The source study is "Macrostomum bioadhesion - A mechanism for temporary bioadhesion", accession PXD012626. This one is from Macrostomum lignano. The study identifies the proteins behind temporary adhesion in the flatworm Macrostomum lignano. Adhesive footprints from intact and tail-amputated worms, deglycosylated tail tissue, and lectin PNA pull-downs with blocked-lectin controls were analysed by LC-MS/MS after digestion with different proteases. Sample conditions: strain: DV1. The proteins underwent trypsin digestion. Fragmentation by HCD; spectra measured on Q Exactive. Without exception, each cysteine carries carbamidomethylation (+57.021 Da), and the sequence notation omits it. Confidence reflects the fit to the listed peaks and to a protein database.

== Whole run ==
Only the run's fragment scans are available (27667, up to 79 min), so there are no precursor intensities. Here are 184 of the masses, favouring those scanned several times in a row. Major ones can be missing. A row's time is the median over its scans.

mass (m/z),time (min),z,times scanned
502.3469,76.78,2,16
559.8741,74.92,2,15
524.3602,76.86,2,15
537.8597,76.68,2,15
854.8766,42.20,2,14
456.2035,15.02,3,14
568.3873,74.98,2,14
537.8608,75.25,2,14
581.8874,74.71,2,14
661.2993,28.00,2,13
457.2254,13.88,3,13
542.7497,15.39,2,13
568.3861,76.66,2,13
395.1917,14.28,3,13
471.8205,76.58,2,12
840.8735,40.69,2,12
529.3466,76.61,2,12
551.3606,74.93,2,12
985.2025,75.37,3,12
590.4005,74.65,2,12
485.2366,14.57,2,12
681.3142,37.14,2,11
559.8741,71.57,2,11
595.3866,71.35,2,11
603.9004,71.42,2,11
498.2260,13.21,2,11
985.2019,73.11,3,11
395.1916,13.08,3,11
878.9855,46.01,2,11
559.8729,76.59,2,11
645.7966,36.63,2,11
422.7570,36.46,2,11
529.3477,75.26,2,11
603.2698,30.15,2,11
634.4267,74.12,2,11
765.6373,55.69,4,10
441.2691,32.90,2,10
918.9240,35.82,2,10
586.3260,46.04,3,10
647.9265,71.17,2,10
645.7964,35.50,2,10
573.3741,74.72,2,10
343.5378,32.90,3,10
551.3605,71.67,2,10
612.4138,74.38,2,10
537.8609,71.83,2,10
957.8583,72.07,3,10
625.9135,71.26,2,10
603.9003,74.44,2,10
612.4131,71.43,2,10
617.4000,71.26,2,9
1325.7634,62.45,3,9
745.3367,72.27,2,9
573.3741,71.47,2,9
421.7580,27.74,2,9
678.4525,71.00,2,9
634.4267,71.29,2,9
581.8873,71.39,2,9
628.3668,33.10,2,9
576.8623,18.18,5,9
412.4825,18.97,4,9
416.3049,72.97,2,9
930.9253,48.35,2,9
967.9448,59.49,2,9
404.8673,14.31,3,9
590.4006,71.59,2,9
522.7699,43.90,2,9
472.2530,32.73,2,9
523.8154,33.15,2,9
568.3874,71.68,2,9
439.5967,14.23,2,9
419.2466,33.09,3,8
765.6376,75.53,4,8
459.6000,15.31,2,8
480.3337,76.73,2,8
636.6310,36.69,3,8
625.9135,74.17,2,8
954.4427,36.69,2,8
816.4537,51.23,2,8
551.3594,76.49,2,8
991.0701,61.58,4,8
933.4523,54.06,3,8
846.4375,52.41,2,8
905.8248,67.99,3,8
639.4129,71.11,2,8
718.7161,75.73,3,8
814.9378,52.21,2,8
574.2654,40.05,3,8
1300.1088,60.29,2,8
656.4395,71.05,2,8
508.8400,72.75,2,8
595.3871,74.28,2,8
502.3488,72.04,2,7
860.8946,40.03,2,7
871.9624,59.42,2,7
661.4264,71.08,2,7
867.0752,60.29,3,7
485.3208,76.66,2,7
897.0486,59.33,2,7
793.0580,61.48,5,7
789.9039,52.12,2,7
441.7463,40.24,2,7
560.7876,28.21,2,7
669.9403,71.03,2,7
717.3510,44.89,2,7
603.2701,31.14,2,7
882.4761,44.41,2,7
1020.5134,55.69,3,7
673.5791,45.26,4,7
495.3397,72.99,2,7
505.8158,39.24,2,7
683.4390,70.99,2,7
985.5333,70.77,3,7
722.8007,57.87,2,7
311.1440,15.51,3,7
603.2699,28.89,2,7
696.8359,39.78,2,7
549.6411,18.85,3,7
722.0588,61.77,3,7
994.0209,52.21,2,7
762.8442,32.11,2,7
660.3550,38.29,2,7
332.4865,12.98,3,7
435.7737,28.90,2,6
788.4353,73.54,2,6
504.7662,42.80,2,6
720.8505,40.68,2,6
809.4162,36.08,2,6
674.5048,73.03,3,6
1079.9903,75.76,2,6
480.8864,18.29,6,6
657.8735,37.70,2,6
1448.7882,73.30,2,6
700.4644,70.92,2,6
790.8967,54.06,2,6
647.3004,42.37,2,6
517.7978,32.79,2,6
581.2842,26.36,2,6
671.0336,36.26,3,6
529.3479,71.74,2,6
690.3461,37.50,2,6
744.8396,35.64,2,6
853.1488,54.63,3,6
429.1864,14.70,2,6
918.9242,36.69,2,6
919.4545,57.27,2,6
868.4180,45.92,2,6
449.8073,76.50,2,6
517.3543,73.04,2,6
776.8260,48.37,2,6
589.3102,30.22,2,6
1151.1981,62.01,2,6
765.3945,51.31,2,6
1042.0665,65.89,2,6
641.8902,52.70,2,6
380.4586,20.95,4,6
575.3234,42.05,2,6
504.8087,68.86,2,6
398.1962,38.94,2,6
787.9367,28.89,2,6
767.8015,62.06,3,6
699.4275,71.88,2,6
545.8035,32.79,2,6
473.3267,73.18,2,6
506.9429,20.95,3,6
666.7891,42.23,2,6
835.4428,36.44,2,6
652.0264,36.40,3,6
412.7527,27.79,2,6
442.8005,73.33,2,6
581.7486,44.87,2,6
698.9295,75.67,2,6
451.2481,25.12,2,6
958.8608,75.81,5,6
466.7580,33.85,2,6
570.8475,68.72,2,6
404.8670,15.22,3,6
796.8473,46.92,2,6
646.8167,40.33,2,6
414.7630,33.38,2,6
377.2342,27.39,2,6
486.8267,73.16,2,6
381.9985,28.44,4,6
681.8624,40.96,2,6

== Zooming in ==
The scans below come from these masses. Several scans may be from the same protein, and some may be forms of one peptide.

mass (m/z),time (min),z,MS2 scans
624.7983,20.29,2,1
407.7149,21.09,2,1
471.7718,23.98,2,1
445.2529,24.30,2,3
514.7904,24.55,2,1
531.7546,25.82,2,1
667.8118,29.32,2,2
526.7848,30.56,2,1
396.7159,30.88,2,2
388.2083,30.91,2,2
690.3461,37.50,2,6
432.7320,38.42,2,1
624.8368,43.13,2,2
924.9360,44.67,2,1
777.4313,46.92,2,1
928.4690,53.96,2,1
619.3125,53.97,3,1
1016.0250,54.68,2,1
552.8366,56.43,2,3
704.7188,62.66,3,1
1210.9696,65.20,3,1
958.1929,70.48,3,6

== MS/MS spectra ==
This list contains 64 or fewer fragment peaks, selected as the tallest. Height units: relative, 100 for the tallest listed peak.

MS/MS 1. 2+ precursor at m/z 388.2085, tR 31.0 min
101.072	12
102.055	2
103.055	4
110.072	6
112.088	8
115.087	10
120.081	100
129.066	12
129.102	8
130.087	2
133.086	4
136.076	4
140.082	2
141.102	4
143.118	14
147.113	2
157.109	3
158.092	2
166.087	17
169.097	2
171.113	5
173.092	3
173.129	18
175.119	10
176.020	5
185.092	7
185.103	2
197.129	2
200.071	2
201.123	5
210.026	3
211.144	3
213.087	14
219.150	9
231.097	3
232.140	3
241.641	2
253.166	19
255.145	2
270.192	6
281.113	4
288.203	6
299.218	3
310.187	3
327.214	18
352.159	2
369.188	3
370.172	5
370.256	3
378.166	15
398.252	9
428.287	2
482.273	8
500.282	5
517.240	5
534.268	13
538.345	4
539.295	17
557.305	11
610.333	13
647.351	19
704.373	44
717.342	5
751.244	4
First choice: none found

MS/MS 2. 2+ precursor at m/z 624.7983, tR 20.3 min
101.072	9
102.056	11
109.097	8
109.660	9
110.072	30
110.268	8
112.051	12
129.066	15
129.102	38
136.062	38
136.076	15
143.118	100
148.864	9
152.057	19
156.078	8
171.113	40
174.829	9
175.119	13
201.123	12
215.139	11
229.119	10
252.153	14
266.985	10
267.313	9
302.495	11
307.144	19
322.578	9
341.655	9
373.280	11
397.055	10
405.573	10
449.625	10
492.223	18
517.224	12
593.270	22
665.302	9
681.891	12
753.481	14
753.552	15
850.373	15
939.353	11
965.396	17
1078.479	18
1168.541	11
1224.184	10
First choice: AVLDEQTGQCK
ID confidence: high, 98%
From: RRM domain-containing protein (BOX15_Mlig000030g1, A0A267GSH2)
Explained peaks:
101.072	9	imm. Q
102.056	11	imm. E
109.097	8	?
109.660	9	?
110.072	30	?
110.268	8	?
112.051	12	?
129.066	15	?
129.102	38	y1-H2O
136.062	38	?
136.076	15	?
143.118	100	a2
148.864	9	?
152.057	19	?
156.078	8	?
171.113	40	b2
174.829	9	?
175.119	13	?
201.123	12	?
215.139	11	?
229.119	10	?
252.153	14	?
266.985	10	?
267.313	9	?
302.495	11	?
307.144	19	y2
322.578	9	?
341.655	9	?
373.280	11	?
397.055	10	?
405.573	10	?
449.625	10	?
492.223	18	y4
517.224	12	?
593.270	22	y5
665.302	9	?
681.891	12	?
753.481	14	?
753.552	15	?
850.373	15	y7
939.353	11	?
965.396	17	y8
1078.479	18	y9
1168.541	11	?
1224.184	10	?

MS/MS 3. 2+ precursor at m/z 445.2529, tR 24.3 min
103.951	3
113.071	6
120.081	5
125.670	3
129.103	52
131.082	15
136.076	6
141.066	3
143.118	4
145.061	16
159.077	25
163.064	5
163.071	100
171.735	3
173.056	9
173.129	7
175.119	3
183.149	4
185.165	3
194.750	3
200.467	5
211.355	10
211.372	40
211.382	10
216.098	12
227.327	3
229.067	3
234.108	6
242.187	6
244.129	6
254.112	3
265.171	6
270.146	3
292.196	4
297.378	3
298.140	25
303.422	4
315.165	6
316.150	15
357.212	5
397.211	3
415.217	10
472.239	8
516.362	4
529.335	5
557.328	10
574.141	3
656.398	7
First choice: LKDSLVASG
ID confidence: high, 98%
From: Profilin (BOX15_Mlig021957g1, A0A267E4Y7)
Explained peaks:
103.951	3	?
113.071	6	?
120.081	5	?
125.670	3	?
129.103	52	?
131.082	15	?
136.076	6	?
141.066	3	?
143.118	4	?
145.061	16	y2-H2O
159.077	25	?
163.064	5	?
163.071	100	y2
171.735	3	?
173.056	9	?
173.129	7	?
175.119	3	?
183.149	4	?
185.165	3	?
194.750	3	?
200.467	5	?
211.355	10	?
211.372	40	?
211.382	10	?
216.098	12	y3-H2O
227.327	3	?
229.067	3	?
234.108	6	y3
242.187	6	b2
244.129	6	?
254.112	3	?
265.171	6	?
270.146	3	?
292.196	4	?
297.378	3	?
298.140	25	int. DSL-H2O
303.422	4	?
315.165	6	y4-H2O
316.150	15	int. DSL
357.212	5	b3
397.211	3	?
415.217	10	int. DSLV
472.239	8	?
516.362	4	?
529.335	5	a5
557.328	10	b5
574.141	3	?
656.398	7	b6

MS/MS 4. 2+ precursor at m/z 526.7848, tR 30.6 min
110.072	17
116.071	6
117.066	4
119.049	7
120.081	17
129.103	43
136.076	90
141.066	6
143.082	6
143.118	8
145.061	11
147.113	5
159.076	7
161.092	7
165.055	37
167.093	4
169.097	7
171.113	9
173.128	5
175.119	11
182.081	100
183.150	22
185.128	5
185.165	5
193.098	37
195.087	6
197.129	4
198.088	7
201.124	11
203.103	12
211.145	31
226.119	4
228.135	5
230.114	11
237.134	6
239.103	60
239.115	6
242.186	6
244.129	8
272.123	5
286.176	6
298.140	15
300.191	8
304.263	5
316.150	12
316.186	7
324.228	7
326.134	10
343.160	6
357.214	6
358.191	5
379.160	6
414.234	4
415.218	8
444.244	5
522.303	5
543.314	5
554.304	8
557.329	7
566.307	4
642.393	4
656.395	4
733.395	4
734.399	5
Compared with scan 3, this peptide measures about 163.06 Da heavier. The peaks in common include scan 3's b2, b3, b5 and b6. Moved by the same mass: scan 3's y2 to 326.134 (y3 here).
First choice: LKDSLVASGY
ID confidence: high, 99%
From: Profilin (BOX15_Mlig021957g1, A0A267E4Y7)
Explained peaks:
110.072	17	?
116.071	6	?
117.066	4	?
119.049	7	?
120.081	17	?
129.103	43	?
136.076	90	imm. Y
141.066	6	?
143.082	6	?
143.118	8	?
145.061	11	?
147.113	5	?
159.076	7	?
161.092	7	?
165.055	37	?
167.093	4	?
169.097	7	?
171.113	9	?
173.128	5	?
175.119	11	?
182.081	100	y1
183.150	22	?
185.128	5	?
185.165	5	?
193.098	37	?
195.087	6	?
197.129	4	?
198.088	7	?
201.124	11	?
203.103	12	?
211.145	31	?
226.119	4	?
228.135	5	?
230.114	11	?
237.134	6	?
239.103	60	y2
239.115	6	?
242.186	6	b2
244.129	8	?
272.123	5	?
286.176	6	?
298.140	15	int. DSL-H2O
300.191	8	int. SLV
304.263	5	?
316.150	12	int. DSL
316.186	7	?
324.228	7	?
326.134	10	y3
343.160	6	?
357.214	6	b3
358.191	5	?
379.160	6	y4-H2O
414.234	4	?
415.218	8	int. DSLV
444.244	5	b4
522.303	5	?
543.314	5	?
554.304	8	?
557.329	7	b5
566.307	4	?
642.393	4	?
656.395	4	b6
733.395	4	?
734.399	5	?

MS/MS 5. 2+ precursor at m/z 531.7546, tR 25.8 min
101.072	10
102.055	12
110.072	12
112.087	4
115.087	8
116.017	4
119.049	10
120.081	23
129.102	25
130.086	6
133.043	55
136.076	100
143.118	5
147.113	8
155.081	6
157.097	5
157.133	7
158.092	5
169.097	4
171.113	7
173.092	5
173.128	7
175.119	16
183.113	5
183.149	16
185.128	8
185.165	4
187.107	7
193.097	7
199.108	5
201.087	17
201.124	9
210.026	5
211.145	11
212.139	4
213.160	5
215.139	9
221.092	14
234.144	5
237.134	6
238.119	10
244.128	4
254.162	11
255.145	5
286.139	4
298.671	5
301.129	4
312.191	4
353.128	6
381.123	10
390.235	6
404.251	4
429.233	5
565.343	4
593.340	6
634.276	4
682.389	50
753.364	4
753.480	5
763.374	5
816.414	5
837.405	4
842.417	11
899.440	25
First choice: YGCPRPLEA
ID confidence: fairly high, 95%
From: RRM domain-containing protein (BOX15_Mlig000030g1, A0A267GSH2)
Explained peaks:
101.072	10	?
102.055	12	imm. E
110.072	12	?
112.087	4	imm. R-NH3
115.087	8	?
116.017	4	?
119.049	10	?
120.081	23	?
129.102	25	?
130.086	6	?
133.043	55	imm. C(cam)
136.076	100	imm. Y
143.118	5	?
147.113	8	?
155.081	6	?
157.097	5	?
157.133	7	?
158.092	5	?
169.097	4	?
171.113	7	?
173.092	5	?
173.128	7	?
175.119	16	?
183.113	5	?
183.149	16	?
185.128	8	?
185.165	4	?
187.107	7	?
193.097	7	a2
199.108	5	?
201.087	17	y2-H2O
201.124	9	?
210.026	5	?
211.145	11	?
212.139	4	?
213.160	5	?
215.139	9	?
221.092	14	b2
234.144	5	?
237.134	6	?
238.119	10	?
244.128	4	?
254.162	11	?
255.145	5	?
286.139	4	?
298.671	5	?
301.129	4	?
312.191	4	?
353.128	6	a3
381.123	10	b3
390.235	6	?
404.251	4	?
429.233	5	y4
565.343	4	?
593.340	6	int. PRPLE
634.276	4	b5
682.389	50	y6
753.364	4	?
753.480	5	?
763.374	5	?
816.414	5	?
837.405	4	?
842.417	11	y7
899.440	25	y8

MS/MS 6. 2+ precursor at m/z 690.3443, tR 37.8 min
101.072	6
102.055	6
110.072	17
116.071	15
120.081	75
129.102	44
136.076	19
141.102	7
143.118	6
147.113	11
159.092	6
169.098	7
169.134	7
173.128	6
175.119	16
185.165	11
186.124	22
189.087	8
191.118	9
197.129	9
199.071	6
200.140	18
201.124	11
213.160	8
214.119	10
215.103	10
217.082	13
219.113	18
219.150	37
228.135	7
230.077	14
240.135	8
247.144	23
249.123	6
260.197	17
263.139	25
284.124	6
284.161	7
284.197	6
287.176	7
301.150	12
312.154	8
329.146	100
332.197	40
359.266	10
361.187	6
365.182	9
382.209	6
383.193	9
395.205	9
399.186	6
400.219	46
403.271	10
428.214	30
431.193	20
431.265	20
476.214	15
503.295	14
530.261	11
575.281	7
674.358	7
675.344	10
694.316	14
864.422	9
First choice: VFTDELGN[Deamidated]GLTGR
ID confidence: very low, 30%
Other possibilities: DTLSVGIPSDYGR [very low, 30%]
The fragments do not clearly separate these candidates.
From: RRM domain-containing protein (BOX15_Mlig000030g1, A0A267GSH2), if the peptide is right
Explained peaks, taking the likeliest candidate:
101.072	6	?
102.055	6	imm. E
110.072	17	?
116.071	15	?
120.081	75	imm. F
129.102	44	?
136.076	19	?
141.102	7	?
143.118	6	?
147.113	11	?
159.092	6	?
169.098	7	?
169.134	7	?
173.128	6	?
175.119	16	y1
185.165	11	?
186.124	22	?
189.087	8	?
191.118	9	?
197.129	9	?
199.071	6	?
200.140	18	?
201.124	11	?
213.160	8	?
214.119	10	?
215.103	10	?
217.082	13	?
219.113	18	?
219.150	37	a2
228.135	7	?
230.077	14	?
240.135	8	?
247.144	23	b2
249.123	6	?
260.197	17	?
263.139	25	?
284.124	6	?
284.161	7	?
284.197	6	?
287.176	7	?
301.150	12	y6-NH3++
312.154	8	?
329.146	100	?
332.197	40	?
359.266	10	?
361.187	6	?
365.182	9	?
382.209	6	?
383.193	9	?
395.205	9	?
399.186	6	?
400.219	46	?
403.271	10	?
428.214	30	?
431.193	20	?
431.265	20	?
476.214	15	?
503.295	14	y5
530.261	11	?
575.281	7	?
674.358	7	?
675.344	10	y7
694.316	14	?
864.422	9	?

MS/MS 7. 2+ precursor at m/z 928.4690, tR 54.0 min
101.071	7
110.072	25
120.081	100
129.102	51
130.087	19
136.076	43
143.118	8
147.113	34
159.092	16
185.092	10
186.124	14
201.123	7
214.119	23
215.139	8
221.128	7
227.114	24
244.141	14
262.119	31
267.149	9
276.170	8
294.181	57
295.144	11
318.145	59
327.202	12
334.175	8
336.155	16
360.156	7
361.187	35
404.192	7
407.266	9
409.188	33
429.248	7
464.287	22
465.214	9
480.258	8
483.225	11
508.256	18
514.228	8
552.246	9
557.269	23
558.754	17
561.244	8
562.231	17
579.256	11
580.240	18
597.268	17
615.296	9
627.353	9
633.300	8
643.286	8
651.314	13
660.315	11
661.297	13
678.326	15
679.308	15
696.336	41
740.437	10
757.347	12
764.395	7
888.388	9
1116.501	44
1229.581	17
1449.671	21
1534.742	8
First choice: SRPTDAEMLDLYGLFK
ID confidence: high, 99%
From: ACB domain-containing protein (BOX15_Mlig029997g1, A0A267EX94)
Explained peaks:
101.071	7	?
110.072	25	?
120.081	100	imm. F
129.102	51	y1-H2O
130.087	19	y1-NH3
136.076	43	imm. Y
143.118	8	?
147.113	34	y1
159.092	16	?
185.092	10	?
186.124	14	?
201.123	7	?
214.119	23	?
215.139	8	?
221.128	7	?
227.114	24	b2-NH3
244.141	14	b2
262.119	31	?
267.149	9	?
276.170	8	y2-H2O
294.181	57	y2
295.144	11	?
318.145	59	?
327.202	12	?
334.175	8	int. LYG
336.155	16	?
360.156	7	?
361.187	35	?
404.192	7	?
407.266	9	y3
409.188	33	?
429.248	7	?
464.287	22	y4
465.214	9	?
480.258	8	?
483.225	11	?
508.256	18	?
514.228	8	?
552.246	9	?
557.269	23	b5
558.754	17	b10++
561.244	8	?
562.231	17	?
579.256	11	?
580.240	18	?
597.268	17	?
615.296	9	b11++
627.353	9	y5
633.300	8	?
643.286	8	?
651.314	13	?
660.315	11	?
661.297	13	?
678.326	15	?
679.308	15	?
696.336	41	?
740.437	10	y6
757.347	12	b7
764.395	7	?
888.388	9	b8
1116.501	44	b10
1229.581	17	b11
1449.671	21	b13
1534.742	8	?

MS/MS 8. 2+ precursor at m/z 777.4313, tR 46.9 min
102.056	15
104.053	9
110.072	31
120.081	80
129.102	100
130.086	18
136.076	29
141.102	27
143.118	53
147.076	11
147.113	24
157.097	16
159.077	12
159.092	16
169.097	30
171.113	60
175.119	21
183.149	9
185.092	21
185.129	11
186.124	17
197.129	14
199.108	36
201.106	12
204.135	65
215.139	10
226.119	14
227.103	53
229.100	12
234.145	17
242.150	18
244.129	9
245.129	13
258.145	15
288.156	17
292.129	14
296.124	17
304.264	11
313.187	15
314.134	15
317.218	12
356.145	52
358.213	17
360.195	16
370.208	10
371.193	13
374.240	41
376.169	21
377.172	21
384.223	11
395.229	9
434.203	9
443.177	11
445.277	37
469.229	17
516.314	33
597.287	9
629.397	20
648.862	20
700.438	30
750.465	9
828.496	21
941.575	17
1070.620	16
First choice: VASPEELQALAAGIGK
ID confidence: high, 99%
From: Profilin (BOX15_Mlig021957g1, A0A267E4Y7)
Explained peaks:
102.056	15	imm. E
104.053	9	?
110.072	31	?
120.081	80	?
129.102	100	y1-H2O
130.086	18	y1-NH3
136.076	29	?
141.102	27	?
143.118	53	a2
147.076	11	?
147.113	24	y1
157.097	16	?
159.077	12	?
159.092	16	?
169.097	30	?
171.113	60	b2
175.119	21	?
183.149	9	?
185.092	21	?
185.129	11	?
186.124	17	y2-H2O
197.129	14	?
199.108	36	?
201.106	12	?
204.135	65	y2
215.139	10	?
226.119	14	?
227.103	53	?
229.100	12	?
234.145	17	?
242.150	18	int. AGI
244.129	9	?
245.129	13	?
258.145	15	b3
288.156	17	?
292.129	14	?
296.124	17	int. SPE-H2O
304.264	11	?
313.187	15	int. LQA
314.134	15	int. SPE
317.218	12	y3
356.145	52	int. PEE
358.213	17	?
360.195	16	?
370.208	10	?
371.193	13	int. ELQ
374.240	41	y4
376.169	21	?
377.172	21	?
384.223	11	int. QALA
395.229	9	?
434.203	9	?
443.177	11	int. SPEE
445.277	37	y5
469.229	17	int. PEEL
516.314	33	y6
597.287	9	int. PEELQ
629.397	20	y7
648.862	20	y13++
700.438	30	y8
750.465	9	?
828.496	21	y9
941.575	17	y10
1070.620	16	y11

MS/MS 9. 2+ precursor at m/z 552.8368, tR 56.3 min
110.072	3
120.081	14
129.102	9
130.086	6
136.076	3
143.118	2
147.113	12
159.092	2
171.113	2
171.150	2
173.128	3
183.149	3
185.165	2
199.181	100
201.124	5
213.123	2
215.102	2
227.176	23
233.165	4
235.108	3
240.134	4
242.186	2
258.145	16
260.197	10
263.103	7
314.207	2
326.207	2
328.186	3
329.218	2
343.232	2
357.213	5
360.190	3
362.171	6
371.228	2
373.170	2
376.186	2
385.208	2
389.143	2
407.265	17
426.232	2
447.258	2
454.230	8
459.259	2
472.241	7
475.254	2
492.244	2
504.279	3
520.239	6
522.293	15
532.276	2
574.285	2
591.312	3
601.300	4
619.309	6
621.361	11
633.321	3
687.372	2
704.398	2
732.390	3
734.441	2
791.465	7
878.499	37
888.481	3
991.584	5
First choice: LLSGLVDFLK
ID confidence: high, 99%
From: Glutathione transferase (BOX15_Mlig021791g1, A0A267GZD7)
Explained peaks:
110.072	3	?
120.081	14	imm. F
129.102	9	y1-H2O
130.086	6	y1-NH3
136.076	3	?
143.118	2	int. GL-CO
147.113	12	y1
159.092	2	?
171.113	2	int. GL
171.150	2	?
173.128	3	int. LS-CO
183.149	3	?
185.165	2	?
199.181	100	a2
201.124	5	int. LS
213.123	2	?
215.102	2	int. VD
227.176	23	b2
233.165	4	?
235.108	3	int. DF-CO
240.134	4	int. LSG-H2O
242.186	2	y2-H2O
258.145	16	int. LSG
260.197	10	y2
263.103	7	int. DF
314.207	2	b3
326.207	2	?
328.186	3	int. LVD
329.218	2	?
343.232	2	a4
357.213	5	int. SGLV
360.190	3	?
362.171	6	int. VDF
371.228	2	b4
373.170	2	?
376.186	2	int. DFL
385.208	2	int. GLVD
389.143	2	?
407.265	17	y3
426.232	2	?
447.258	2	?
454.230	8	?
459.259	2	?
472.241	7	?
475.254	2	int. LVDF
492.244	2	?
504.279	3	y4-H2O
520.239	6	?
522.293	15	y4
532.276	2	?
574.285	2	?
591.312	3	?
601.300	4	?
619.309	6	?
621.361	11	y5
633.321	3	?
687.372	2	?
704.398	2	?
732.390	3	?
734.441	2	y6
791.465	7	y7
878.499	37	y8
888.481	3	?
991.584	5	y9

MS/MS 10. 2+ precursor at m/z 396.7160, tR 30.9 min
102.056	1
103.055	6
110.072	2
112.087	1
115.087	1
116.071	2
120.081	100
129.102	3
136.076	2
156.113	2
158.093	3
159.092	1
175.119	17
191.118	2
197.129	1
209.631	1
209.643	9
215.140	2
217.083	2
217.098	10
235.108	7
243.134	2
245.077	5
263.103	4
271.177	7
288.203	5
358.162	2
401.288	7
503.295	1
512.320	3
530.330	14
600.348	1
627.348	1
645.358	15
First choice: no peptide assigned

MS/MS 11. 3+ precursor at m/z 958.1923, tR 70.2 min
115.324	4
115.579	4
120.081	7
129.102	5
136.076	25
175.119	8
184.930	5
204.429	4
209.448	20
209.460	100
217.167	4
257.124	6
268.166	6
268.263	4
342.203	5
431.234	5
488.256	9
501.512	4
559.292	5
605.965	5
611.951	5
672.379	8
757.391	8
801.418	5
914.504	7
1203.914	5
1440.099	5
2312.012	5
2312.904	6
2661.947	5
First choice: unassigned

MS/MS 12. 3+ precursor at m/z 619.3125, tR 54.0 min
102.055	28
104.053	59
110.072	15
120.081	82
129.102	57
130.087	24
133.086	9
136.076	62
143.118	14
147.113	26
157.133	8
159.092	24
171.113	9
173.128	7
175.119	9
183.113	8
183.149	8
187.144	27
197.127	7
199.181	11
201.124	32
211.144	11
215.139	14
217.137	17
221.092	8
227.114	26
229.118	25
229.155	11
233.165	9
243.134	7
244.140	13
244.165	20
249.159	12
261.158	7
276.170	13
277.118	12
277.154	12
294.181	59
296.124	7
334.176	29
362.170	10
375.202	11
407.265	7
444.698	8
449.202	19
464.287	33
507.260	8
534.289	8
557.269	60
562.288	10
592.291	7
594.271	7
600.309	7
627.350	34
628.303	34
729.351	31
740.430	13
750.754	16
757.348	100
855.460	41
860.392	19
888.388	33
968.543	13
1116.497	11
The same neutral mass as scan 7, at another charge and at about the same time. Shared peaks include scan 7's b8, b10, y1, y2, y3, y4, y5 and y6.
First choice: SRPTDAEMLDLYGLFK
ID confidence: high, 99%
From: ACB domain-containing protein (BOX15_Mlig029997g1, A0A267EX94)
Explained peaks:
102.055	28	imm. E
104.053	59	imm. M
110.072	15	?
120.081	82	imm. F
129.102	57	y1-H2O
130.087	24	y1-NH3
133.086	9	?
136.076	62	imm. Y
143.118	14	int. GL-CO
147.113	26	y1
157.133	8	?
159.092	24	?
171.113	9	int. GL
173.128	7	?
175.119	9	?
183.113	8	?
183.149	8	?
187.144	27	?
197.127	7	?
199.181	11	?
201.124	32	int. LD-CO
211.144	11	?
215.139	14	?
217.137	17	?
221.092	8	int. YG
227.114	26	b2-NH3
229.118	25	int. LD
229.155	11	?
233.165	9	int. LF-CO
243.134	7	?
244.140	13	b2
244.165	20	?
249.159	12	?
261.158	7	int. LF
276.170	13	y2-H2O
277.118	12	?
277.154	12	y2-NH3
294.181	59	y2
296.124	7	?
334.176	29	int. LYG
362.170	10	?
375.202	11	?
407.265	7	y3
444.698	8	b8++
449.202	19	int. DLYG
464.287	33	y4
507.260	8	?
534.289	8	?
557.269	60	b5
562.288	10	?
592.291	7	?
594.271	7	?
600.309	7	a6
627.350	34	y5
628.303	34	b6
729.351	31	a7
740.430	13	y6
750.754	16	?
757.348	100	b7
855.460	41	y7
860.392	19	a8
888.388	33	b8
968.543	13	y8
1116.497	11	b10

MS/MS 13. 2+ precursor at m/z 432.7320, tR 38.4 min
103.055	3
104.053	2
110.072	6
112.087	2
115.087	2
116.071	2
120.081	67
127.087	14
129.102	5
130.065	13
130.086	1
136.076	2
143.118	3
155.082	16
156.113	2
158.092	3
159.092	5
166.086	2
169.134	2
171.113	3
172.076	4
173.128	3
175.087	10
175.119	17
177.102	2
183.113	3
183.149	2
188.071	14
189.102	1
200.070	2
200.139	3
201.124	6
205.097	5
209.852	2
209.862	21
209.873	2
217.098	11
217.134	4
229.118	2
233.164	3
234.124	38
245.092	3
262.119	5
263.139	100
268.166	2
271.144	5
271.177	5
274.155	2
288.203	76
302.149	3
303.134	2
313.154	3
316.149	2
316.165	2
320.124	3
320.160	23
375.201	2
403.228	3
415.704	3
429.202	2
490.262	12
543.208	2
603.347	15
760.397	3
First choice: NFLSDIR
ID confidence: fairly high, 95%
From: WH1 domain-containing protein (A0A1I8HD09)
Explained peaks:
103.055	3	?
104.053	2	?
110.072	6	?
112.087	2	imm. R-NH3
115.087	2	?
116.071	2	?
120.081	67	imm. F
127.087	14	?
129.102	5	?
130.065	13	?
130.086	1	?
136.076	2	?
143.118	3	?
155.082	16	?
156.113	2	?
158.092	3	y1-NH3
159.092	5	?
166.086	2	?
169.134	2	?
171.113	3	?
172.076	4	?
173.128	3	int. LS-CO
175.087	10	?
175.119	17	y1
177.102	2	?
183.113	3	int. LS-H2O
183.149	2	?
188.071	14	?
189.102	1	?
200.070	2	?
200.139	3	?
201.124	6	int. LS
205.097	5	?
209.852	2	?
209.862	21	?
209.873	2	?
217.098	11	?
217.134	4	?
229.118	2	int. DI
233.164	3	?
234.124	38	a2
245.092	3	b2-NH3
262.119	5	b2
263.139	100	?
268.166	2	?
271.144	5	?
271.177	5	y2-NH3
274.155	2	?
288.203	76	y2
302.149	3	?
303.134	2	?
313.154	3	?
316.149	2	int. LSD
316.165	2	?
320.124	3	?
320.160	23	?
375.201	2	b3
403.228	3	y3
415.704	3	?
429.202	2	?
490.262	12	y4
543.208	2	?
603.347	15	y5
760.397	3	?

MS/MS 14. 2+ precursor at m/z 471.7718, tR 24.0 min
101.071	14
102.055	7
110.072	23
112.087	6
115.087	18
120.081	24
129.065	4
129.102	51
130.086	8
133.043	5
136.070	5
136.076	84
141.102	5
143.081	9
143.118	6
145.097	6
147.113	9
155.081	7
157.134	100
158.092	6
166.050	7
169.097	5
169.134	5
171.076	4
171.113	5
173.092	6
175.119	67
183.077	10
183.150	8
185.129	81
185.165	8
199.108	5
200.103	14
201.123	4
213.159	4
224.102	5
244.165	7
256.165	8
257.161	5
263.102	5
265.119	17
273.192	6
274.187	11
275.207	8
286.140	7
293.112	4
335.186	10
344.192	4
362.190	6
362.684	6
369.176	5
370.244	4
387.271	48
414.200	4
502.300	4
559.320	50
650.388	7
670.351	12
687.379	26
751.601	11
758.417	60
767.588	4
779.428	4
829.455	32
First choice: IAAQGDLVR
ID confidence: high, 99%
From: Glutamyl-tRNA synthetase (A0A1I8GLS9)
Explained peaks:
101.071	14	imm. Q
102.055	7	?
110.072	23	?
112.087	6	imm. R-NH3
115.087	18	int. AA-CO
120.081	24	?
129.065	4	?
129.102	51	?
130.086	8	?
133.043	5	?
136.070	5	?
136.076	84	?
141.102	5	?
143.081	9	int. AA
143.118	6	?
145.097	6	?
147.113	9	?
155.081	7	?
157.134	100	a2
158.092	6	y1-NH3
166.050	7	?
169.097	5	?
169.134	5	?
171.076	4	?
171.113	5	?
173.092	6	?
175.119	67	y1
183.077	10	?
183.150	8	?
185.129	81	b2
185.165	8	int. LV-CO
199.108	5	?
200.103	14	int. AQ
201.123	4	?
213.159	4	int. LV
224.102	5	?
244.165	7	?
256.165	8	b3
257.161	5	y2-NH3
263.102	5	?
265.119	17	?
273.192	6	?
274.187	11	y2
275.207	8	?
286.140	7	int. GDL
293.112	4	?
335.186	10	y6-H2O++
344.192	4	y6++
362.190	6	?
362.684	6	?
369.176	5	?
370.244	4	y3-NH3
387.271	48	y3
414.200	4	int. QGDL
502.300	4	y4
559.320	50	y5
650.388	7	?
670.351	12	y6-NH3
687.379	26	y6
751.601	11	?
758.417	60	y7
767.588	4	?
779.428	4	?
829.455	32	y8

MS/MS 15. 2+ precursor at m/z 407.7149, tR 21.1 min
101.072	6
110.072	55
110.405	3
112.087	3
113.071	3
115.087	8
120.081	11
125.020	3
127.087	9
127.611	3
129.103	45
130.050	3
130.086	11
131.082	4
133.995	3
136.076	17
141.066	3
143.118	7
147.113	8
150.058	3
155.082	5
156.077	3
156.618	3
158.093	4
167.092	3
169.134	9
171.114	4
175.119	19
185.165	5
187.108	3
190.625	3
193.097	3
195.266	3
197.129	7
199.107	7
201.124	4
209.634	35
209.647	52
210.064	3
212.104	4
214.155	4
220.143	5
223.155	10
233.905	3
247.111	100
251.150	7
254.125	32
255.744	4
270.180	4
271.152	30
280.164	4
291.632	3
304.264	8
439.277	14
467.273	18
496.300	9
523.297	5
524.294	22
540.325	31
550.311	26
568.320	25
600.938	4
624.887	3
First choice: NRPVTPM
ID confidence: fairly high, 90%
From: Glutathione transferase (BOX15_Mlig021791g1, A0A267GZD7)
Explained peaks:
101.072	6	?
110.072	55	?
110.405	3	?
112.087	3	imm. R-NH3
113.071	3	?
115.087	8	?
120.081	11	?
125.020	3	?
127.087	9	?
127.611	3	?
129.103	45	?
130.050	3	?
130.086	11	?
131.082	4	?
133.995	3	?
136.076	17	?
141.066	3	?
143.118	7	?
147.113	8	?
150.058	3	y1
155.082	5	?
156.077	3	?
156.618	3	?
158.093	4	?
167.092	3	?
169.134	9	?
171.114	4	?
175.119	19	?
185.165	5	?
187.108	3	?
190.625	3	?
193.097	3	?
195.266	3	?
197.129	7	?
199.107	7	?
201.124	4	?
209.634	35	?
209.647	52	?
210.064	3	?
212.104	4	?
214.155	4	?
220.143	5	?
223.155	10	?
233.905	3	?
247.111	100	y2
251.150	7	?
254.125	32	b2-NH3
255.744	4	?
270.180	4	?
271.152	30	b2
280.164	4	?
291.632	3	?
304.264	8	?
439.277	14	a4
467.273	18	b4
496.300	9	?
523.297	5	?
524.294	22	?
540.325	31	a5
550.311	26	b5-H2O
568.320	25	b5
600.938	4	?
624.887	3	?

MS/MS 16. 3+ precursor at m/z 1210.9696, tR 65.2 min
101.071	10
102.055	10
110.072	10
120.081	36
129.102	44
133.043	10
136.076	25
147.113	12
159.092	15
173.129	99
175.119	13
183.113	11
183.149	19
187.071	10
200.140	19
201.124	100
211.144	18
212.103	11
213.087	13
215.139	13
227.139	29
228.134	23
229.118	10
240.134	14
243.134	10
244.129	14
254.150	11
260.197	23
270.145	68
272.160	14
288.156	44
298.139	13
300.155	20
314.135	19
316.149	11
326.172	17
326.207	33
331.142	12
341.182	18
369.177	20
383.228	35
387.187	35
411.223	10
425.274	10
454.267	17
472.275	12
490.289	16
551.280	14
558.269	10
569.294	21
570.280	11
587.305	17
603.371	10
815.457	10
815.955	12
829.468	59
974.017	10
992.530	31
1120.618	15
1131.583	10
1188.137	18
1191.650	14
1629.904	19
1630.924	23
First choice: SLSLADLGCLNILDSLANMPDLLAKYPELTELK
ID confidence: fairly high, 90%
From: Glutathione transferase (BOX15_Mlig021791g1, A0A267GZD7)
Explained peaks:
101.071	10	?
102.055	10	imm. E
110.072	10	?
120.081	36	?
129.102	44	y1-H2O
133.043	10	imm. C(cam)
136.076	25	imm. Y
147.113	12	y1
159.092	15	?
173.129	99	a2
175.119	13	?
183.113	11	b2-H2O
183.149	19	?
187.071	10	int. AD
200.140	19	int. AK
201.124	100	b2
211.144	18	?
212.103	11	?
213.087	13	int. PD
215.139	13	int. LT
227.139	29	?
228.134	23	int. LN
229.118	10	int. DL
240.134	14	?
243.134	10	int. EL
244.129	14	?
254.150	11	int. SLA-H2O
260.197	23	y2
270.145	68	b3-H2O
272.160	14	int. SLA
288.156	44	b3
298.139	13	int. LDS-H2O
300.155	20	int. LAD
314.135	19	?
316.149	11	int. LDS
326.172	17	int. PDL
326.207	33	?
331.142	12	int. LGC
341.182	18	?
369.177	20	?
383.228	35	b4-H2O
387.187	35	int. SLAD
411.223	10	?
425.274	10	?
454.267	17	b5-H2O
472.275	12	b5
490.289	16	y4
551.280	14	?
558.269	10	?
569.294	21	b6-H2O
570.280	11	int. PELTE
587.305	17	b6
603.371	10	y5
815.457	10	y14++
815.955	12	y14++ iso1
829.468	59	y7
974.017	10	?
992.530	31	y8
1120.618	15	y9
1131.583	10	?
1188.137	18	?
1191.650	14	y10
1629.904	19	y14
1630.924	23	?

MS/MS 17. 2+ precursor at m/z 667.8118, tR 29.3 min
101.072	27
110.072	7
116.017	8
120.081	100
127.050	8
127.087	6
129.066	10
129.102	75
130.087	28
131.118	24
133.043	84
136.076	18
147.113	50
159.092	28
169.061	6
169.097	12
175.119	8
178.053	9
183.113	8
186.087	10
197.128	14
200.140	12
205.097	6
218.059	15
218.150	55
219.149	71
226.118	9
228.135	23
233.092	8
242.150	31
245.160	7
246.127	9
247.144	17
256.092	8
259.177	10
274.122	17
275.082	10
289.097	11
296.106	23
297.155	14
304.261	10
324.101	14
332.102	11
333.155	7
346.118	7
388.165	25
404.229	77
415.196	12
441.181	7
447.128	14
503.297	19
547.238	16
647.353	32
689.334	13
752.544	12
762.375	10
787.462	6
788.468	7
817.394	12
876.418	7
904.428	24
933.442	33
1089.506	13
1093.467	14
First choice: GAICGNDGSVWAK
ID confidence: high, 99%
From: Profilin (BOX15_Mlig021957g1, A0A267E4Y7)
Explained peaks:
101.072	27	a2
110.072	7	?
116.017	8	?
120.081	100	?
127.050	8	?
127.087	6	?
129.066	10	b2
129.102	75	y1-H2O
130.087	28	y1-NH3
131.118	24	?
133.043	84	imm. C(cam)
136.076	18	?
147.113	50	y1
159.092	28	imm. W
169.061	6	?
169.097	12	?
175.119	8	?
178.053	9	?
183.113	8	?
186.087	10	?
197.128	14	?
200.140	12	y2-H2O
205.097	6	?
218.059	15	?
218.150	55	y2
219.149	71	?
226.118	9	?
228.135	23	?
233.092	8	?
242.150	31	b3
245.160	7	?
246.127	9	?
247.144	17	?
256.092	8	?
259.177	10	?
274.122	17	?
275.082	10	?
289.097	11	?
296.106	23	?
297.155	14	?
304.261	10	?
324.101	14	?
332.102	11	int. CGN
333.155	7	?
346.118	7	?
388.165	25	?
404.229	77	y3
415.196	12	?
441.181	7	?
447.128	14	int. CGND
503.297	19	y4
547.238	16	y10++
647.353	32	y6
689.334	13	?
752.544	12	?
762.375	10	y7
787.462	6	?
788.468	7	?
817.394	12	?
876.418	7	y8
904.428	24	?
933.442	33	y9
1089.506	13	?
1093.467	14	y10

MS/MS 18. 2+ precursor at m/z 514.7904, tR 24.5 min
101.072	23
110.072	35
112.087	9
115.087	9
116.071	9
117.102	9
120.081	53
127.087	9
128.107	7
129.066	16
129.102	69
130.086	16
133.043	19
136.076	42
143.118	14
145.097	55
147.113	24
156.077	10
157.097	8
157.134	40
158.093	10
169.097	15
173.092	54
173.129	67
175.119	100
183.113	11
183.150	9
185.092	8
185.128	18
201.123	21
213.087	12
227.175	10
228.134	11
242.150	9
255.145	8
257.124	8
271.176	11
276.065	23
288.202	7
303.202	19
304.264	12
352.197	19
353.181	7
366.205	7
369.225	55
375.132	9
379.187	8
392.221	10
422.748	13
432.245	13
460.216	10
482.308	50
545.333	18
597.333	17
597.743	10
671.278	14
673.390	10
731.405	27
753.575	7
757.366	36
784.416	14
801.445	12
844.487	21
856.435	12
First choice: AGVQQIEGVK
ID confidence: high, 99%
From: sphinganine-1-phosphate aldolase (BOX15_Mlig020284g1, A0A267DL46)
Explained peaks:
101.072	23	a2
110.072	35	?
112.087	9	?
115.087	9	?
116.071	9	?
117.102	9	?
120.081	53	?
127.087	9	?
128.107	7	?
129.066	16	b2
129.102	69	y1-H2O
130.086	16	y1-NH3
133.043	19	?
136.076	42	?
143.118	14	?
145.097	55	?
147.113	24	y1
156.077	10	?
157.097	8	?
157.134	40	?
158.093	10	?
169.097	15	?
173.092	54	?
173.129	67	?
175.119	100	?
183.113	11	?
183.150	9	?
185.092	8	?
185.128	18	?
201.123	21	?
213.087	12	?
227.175	10	?
228.134	11	b3
242.150	9	?
255.145	8	?
257.124	8	?
271.176	11	?
276.065	23	?
288.202	7	?
303.202	19	y3
304.264	12	?
352.197	19	?
353.181	7	?
366.205	7	?
369.225	55	?
375.132	9	?
379.187	8	?
392.221	10	y7-H2O++
422.748	13	?
432.245	13	y4
460.216	10	?
482.308	50	?
545.333	18	y5
597.333	17	b6
597.743	10	?
671.278	14	?
673.390	10	y6
731.405	27	?
753.575	7	?
757.366	36	?
784.416	14	y7-NH3
801.445	12	y7
844.487	21	?
856.435	12	?

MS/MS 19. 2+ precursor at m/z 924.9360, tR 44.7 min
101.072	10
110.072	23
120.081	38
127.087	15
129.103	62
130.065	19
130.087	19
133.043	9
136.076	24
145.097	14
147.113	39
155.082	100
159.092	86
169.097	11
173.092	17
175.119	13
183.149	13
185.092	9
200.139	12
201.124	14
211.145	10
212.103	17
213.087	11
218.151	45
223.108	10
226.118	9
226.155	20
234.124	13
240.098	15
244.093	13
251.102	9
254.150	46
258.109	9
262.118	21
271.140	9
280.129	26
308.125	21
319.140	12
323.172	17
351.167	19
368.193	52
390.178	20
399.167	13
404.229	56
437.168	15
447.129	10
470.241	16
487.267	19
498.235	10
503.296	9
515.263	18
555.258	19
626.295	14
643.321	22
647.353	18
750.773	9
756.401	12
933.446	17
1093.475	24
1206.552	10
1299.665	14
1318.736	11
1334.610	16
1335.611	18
Relative to scan 17, the neutral mass is about 514.25 Da heavier. Recurring here: scan 17's y1, y2, y3, y4, y6, y9 and y10. Moved by the same mass: scan 17's b2 to 643.321 (b7 here), b3 to 756.401 (b8 here).
First choice: PGVNFGAICGNDGSVWAK
ID confidence: high, 99%
From: Profilin (BOX15_Mlig021957g1, A0A267E4Y7)
Explained peaks:
101.072	10	?
110.072	23	?
120.081	38	imm. F
127.087	15	a2
129.103	62	y1-H2O
130.065	19	?
130.087	19	y1-NH3
133.043	9	imm. C(cam)
136.076	24	?
145.097	14	?
147.113	39	y1
155.082	100	b2
159.092	86	imm. W
169.097	11	?
173.092	17	?
175.119	13	?
183.149	13	?
185.092	9	?
200.139	12	y2-H2O
201.124	14	y2-NH3
211.145	10	?
212.103	17	?
213.087	11	?
218.151	45	y2
223.108	10	?
226.118	9	?
226.155	20	a3
234.124	13	int. NF-CO
240.098	15	?
244.093	13	?
251.102	9	?
254.150	46	b3
258.109	9	?
262.118	21	int. NF
271.140	9	int. GVN
280.129	26	?
308.125	21	?
319.140	12	int. NFG
323.172	17	?
351.167	19	b4-NH3
368.193	52	b4
390.178	20	int. NFGA
399.167	13	?
404.229	56	y3
437.168	15	?
447.129	10	int. CGND
470.241	16	?
487.267	19	a5
498.235	10	b5-NH3
503.296	9	y4
515.263	18	b5
555.258	19	b6-NH3
626.295	14	b7-NH3
643.321	22	b7
647.353	18	y6
750.773	9	?
756.401	12	b8
933.446	17	y9
1093.475	24	y10
1206.552	10	y11
1299.665	14	?
1318.736	11	?
1334.610	16	y13
1335.611	18	y13 iso1

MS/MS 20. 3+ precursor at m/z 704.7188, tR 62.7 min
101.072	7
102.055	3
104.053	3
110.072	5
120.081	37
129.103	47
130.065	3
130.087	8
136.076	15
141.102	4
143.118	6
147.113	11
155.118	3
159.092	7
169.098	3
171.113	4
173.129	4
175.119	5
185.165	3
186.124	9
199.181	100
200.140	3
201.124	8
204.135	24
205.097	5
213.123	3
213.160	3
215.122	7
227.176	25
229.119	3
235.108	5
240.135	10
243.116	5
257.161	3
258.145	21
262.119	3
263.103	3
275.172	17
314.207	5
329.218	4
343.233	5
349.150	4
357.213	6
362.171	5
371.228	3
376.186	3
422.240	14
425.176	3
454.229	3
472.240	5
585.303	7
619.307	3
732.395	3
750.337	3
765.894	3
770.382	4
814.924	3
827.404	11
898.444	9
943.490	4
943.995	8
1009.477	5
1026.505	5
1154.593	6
Against scan 9, the neutral mass is about 1007.48 Da heavier. Shared peaks include scan 9's b2, b3, b4 and y1.
First choice: LLSGLVDFLKQAGGQYFAGK
ID confidence: high, 99%
From: Glutathione transferase (BOX15_Mlig021791g1, A0A267GZD7)
Explained peaks:
101.072	7	imm. Q
102.055	3	?
104.053	3	?
110.072	5	?
120.081	37	imm. F
129.103	47	y1-H2O
130.065	3	?
130.087	8	y1-NH3
136.076	15	imm. Y
141.102	4	?
143.118	6	int. GL-CO
147.113	11	y1
155.118	3	?
159.092	7	?
169.098	3	?
171.113	4	int. GL
173.129	4	int. LS-CO
175.119	5	?
185.165	3	int. LV-CO
186.124	9	y2-H2O
199.181	100	a2
200.140	3	?
201.124	8	int. LS
204.135	24	y2
205.097	5	?
213.123	3	?
213.160	3	int. LV
215.122	7	?
227.176	25	b2
229.119	3	?
235.108	5	int. DF-CO
240.135	10	?
243.116	5	?
257.161	3	y3-H2O
258.145	21	y3-NH3
262.119	3	?
263.103	3	int. DF
275.172	17	y3
314.207	5	b3
329.218	4	?
343.233	5	a4
349.150	4	int. GQY
357.213	6	int. SGLV
362.171	5	int. VDF
371.228	3	b4
376.186	3	int. DFL
422.240	14	y4
425.176	3	?
454.229	3	?
472.240	5	?
585.303	7	y5
619.307	3	?
732.395	3	?
750.337	3	?
765.894	3	?
770.382	4	y7
814.924	3	y15++
827.404	11	y8
898.444	9	y9
943.490	4	y18++
943.995	8	y18++ iso1
1009.477	5	y10-NH3
1026.505	5	y10
1154.593	6	y11

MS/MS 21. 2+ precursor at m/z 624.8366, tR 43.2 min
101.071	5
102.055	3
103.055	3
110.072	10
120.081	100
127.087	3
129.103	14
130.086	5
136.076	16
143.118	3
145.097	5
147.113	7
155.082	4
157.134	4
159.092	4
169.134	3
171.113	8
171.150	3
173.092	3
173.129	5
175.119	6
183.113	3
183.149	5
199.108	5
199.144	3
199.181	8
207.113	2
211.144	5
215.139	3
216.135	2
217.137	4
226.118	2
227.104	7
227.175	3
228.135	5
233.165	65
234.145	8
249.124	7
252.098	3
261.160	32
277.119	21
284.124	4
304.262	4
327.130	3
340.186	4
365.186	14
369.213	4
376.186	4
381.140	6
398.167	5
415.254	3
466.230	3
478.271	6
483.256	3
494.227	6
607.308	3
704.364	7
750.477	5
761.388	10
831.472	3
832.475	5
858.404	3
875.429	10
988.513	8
First choice: no reliable match

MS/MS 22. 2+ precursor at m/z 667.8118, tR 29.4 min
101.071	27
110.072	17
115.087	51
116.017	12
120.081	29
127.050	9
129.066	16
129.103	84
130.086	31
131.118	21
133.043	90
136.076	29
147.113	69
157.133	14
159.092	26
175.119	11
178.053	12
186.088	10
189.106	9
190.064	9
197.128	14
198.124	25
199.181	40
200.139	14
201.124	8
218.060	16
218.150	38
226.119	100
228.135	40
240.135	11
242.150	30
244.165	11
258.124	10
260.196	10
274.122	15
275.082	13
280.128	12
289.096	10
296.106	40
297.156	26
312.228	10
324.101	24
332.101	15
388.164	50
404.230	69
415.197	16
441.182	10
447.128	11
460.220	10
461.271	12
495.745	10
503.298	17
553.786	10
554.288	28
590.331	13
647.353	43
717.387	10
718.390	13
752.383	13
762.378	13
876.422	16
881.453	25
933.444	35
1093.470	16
Same precursor as scan 17 and at about the same time. Recurring here: that scan's y2, y3, y4, y6, y7, y8, y9 and y10.
First choice: GAICGNDGSVWAK
ID confidence: high, 99%
From: Profilin (BOX15_Mlig021957g1, A0A267E4Y7)
Explained peaks:
101.071	27	a2
110.072	17	?
115.087	51	?
116.017	12	?
120.081	29	?
127.050	9	?
129.066	16	b2
129.103	84	y1-H2O
130.086	31	y1-NH3
131.118	21	?
133.043	90	imm. C(cam)
136.076	29	?
147.113	69	y1
157.133	14	?
159.092	26	imm. W
175.119	11	?
178.053	12	?
186.088	10	?
189.106	9	?
190.064	9	?
197.128	14	?
198.124	25	?
199.181	40	?
200.139	14	y2-H2O
201.124	8	y2-NH3
218.060	16	?
218.150	38	y2
226.119	100	?
228.135	40	?
240.135	11	?
242.150	30	b3
244.165	11	?
258.124	10	?
260.196	10	?
274.122	15	?
275.082	13	?
280.128	12	?
289.096	10	?
296.106	40	?
297.156	26	?
312.228	10	?
324.101	24	?
332.101	15	int. CGN
388.164	50	?
404.230	69	y3
415.197	16	?
441.182	10	?
447.128	11	int. CGND
460.220	10	?
461.271	12	?
495.745	10	?
503.298	17	y4
553.786	10	?
554.288	28	?
590.331	13	y5
647.353	43	y6
717.387	10	?
718.390	13	?
752.383	13	?
762.378	13	y7
876.422	16	y8
881.453	25	?
933.444	35	y9
1093.470	16	y10

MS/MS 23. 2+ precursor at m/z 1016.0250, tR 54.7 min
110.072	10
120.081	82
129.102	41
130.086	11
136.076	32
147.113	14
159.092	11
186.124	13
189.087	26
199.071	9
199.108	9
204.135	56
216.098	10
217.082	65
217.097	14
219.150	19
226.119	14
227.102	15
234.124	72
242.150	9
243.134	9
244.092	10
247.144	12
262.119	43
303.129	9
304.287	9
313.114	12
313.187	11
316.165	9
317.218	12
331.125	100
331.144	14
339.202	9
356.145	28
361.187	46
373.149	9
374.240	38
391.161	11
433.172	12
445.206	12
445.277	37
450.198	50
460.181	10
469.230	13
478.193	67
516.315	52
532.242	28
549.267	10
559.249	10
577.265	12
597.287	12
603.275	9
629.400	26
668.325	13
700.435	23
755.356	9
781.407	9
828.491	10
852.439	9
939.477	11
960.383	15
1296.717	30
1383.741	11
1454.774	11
Relative to scan 8, the neutral mass is about 477.19 Da heavier. The peaks in common include that scan's y2, y3, y4, y5, y6, y7, y8 and y9.
First choice: SENFVASPEELQALAAGIGK
ID confidence: high, 99%
From: Profilin (BOX15_Mlig021957g1, A0A267E4Y7)
Explained peaks:
110.072	10	?
120.081	82	imm. F
129.102	41	y1-H2O
130.086	11	y1-NH3
136.076	32	?
147.113	14	y1
159.092	11	?
186.124	13	y2-H2O
189.087	26	a2
199.071	9	b2-H2O
199.108	9	int. PE-CO
204.135	56	y2
216.098	10	int. EN-CO
217.082	65	b2
217.097	14	?
219.150	19	int. FV-CO
226.119	14	?
227.102	15	int. PE
234.124	72	int. NF-CO
242.150	9	int. LQ
243.134	9	int. EL
244.092	10	int. EN
247.144	12	int. FV
262.119	43	int. NF
303.129	9	a3
304.287	9	?
313.114	12	b3-H2O
313.187	11	int. LQA
316.165	9	?
317.218	12	y3
331.125	100	b3
331.144	14	?
339.202	9	?
356.145	28	int. PEE
361.187	46	int. NFV
373.149	9	int. ENF-H2O
374.240	38	y4
391.161	11	int. ENF
433.172	12	?
445.206	12	?
445.277	37	y5
450.198	50	a4
460.181	10	b4-H2O
469.230	13	int. PEEL
478.193	67	b4
516.315	52	y6
532.242	28	?
549.267	10	a5
559.249	10	b5-H2O
577.265	12	b5
597.287	12	int. PEELQ
603.275	9	?
629.400	26	y7
668.325	13	int. PEELQA
700.435	23	y8
755.356	9	?
781.407	9	?
828.491	10	y9
852.439	9	?
939.477	11	?
960.383	15	?
1296.717	30	y13
1383.741	11	y14
1454.774	11	y15

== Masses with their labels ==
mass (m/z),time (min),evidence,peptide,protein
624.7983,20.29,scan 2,AVLDEQTGQCK,RRM domain-containing protein (A0A267GSH2)
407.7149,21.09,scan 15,NRPVTPM,Glutathione transferase (A0A267GZD7)
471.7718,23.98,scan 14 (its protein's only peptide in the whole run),IAAQGDLVR,Glutamyl-tRNA synthetase (A0A1I8GLS9) (rests on one peptide)
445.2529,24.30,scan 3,LKDSLVASG,Profilin (A0A267E4Y7)
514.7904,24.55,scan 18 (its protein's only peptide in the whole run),AGVQQIEGVK,sphinganine-1-phosphate aldolase (A0A267DL46) (rests on one peptide)
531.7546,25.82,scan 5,YGCPRPLEA,RRM domain-containing protein (A0A267GSH2)
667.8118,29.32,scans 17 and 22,GAICGNDGSVWAK,Profilin (A0A267E4Y7)
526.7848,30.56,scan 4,LKDSLVASGY,Profilin (A0A267E4Y7)
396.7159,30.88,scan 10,unassigned,-
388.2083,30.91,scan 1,unassigned,-
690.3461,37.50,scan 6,VFTDELGN[Deamidated]GLTGR (only a guess),"RRM domain-containing protein (A0A267GSH2), if the peptide is right"
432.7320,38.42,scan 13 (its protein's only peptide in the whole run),NFLSDIR,WH1 domain-containing protein (A0A1I8HD09) (rests on one peptide)
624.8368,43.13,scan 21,unassigned,-
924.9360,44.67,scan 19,PGVNFGAICGNDGSVWAK,Profilin (A0A267E4Y7)
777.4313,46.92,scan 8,VASPEELQALAAGIGK,Profilin (A0A267E4Y7)
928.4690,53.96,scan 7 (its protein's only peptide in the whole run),SRPTDAEMLDLYGLFK,ACB domain-containing protein (A0A267EX94) (rests on one peptide)
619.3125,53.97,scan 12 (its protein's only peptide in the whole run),SRPTDAEMLDLYGLFK,ACB domain-containing protein (A0A267EX94) (rests on one peptide)
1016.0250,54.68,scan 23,SENFVASPEELQALAAGIGK,Profilin (A0A267E4Y7)
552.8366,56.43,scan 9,LLSGLVDFLK,Glutathione transferase (A0A267GZD7)
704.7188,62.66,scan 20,LLSGLVDFLKQAGGQYFAGK,Glutathione transferase (A0A267GZD7)
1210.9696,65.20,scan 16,SLSLADLGCLNILDSLANMPDLLAKYPELTELK,Glutathione transferase (A0A267GZD7)
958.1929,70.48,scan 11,unassigned,-

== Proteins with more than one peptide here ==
- Scans 2 and 5: 2 peptides of RRM domain-containing protein (BOX15_Mlig000030g1, A0A267GSH2). These scans cover residues 234-244 and 372-380 of its 586 residues. Scan 6 may belong here too.
- Scans 3, 4, 8, 17, 19, 22 and 23: 6 peptides of Profilin (BOX15_Mlig021957g1, A0A267E4Y7). These scans cover residues 17-54 and 130-139 of its 139 residues.
- Scans 9, 15, 16 and 20: 4 peptides of Glutathione transferase (BOX15_Mlig021791g1, A0A267GZD7). These scans cover residues 133-185 and 201-207 of its 207 residues.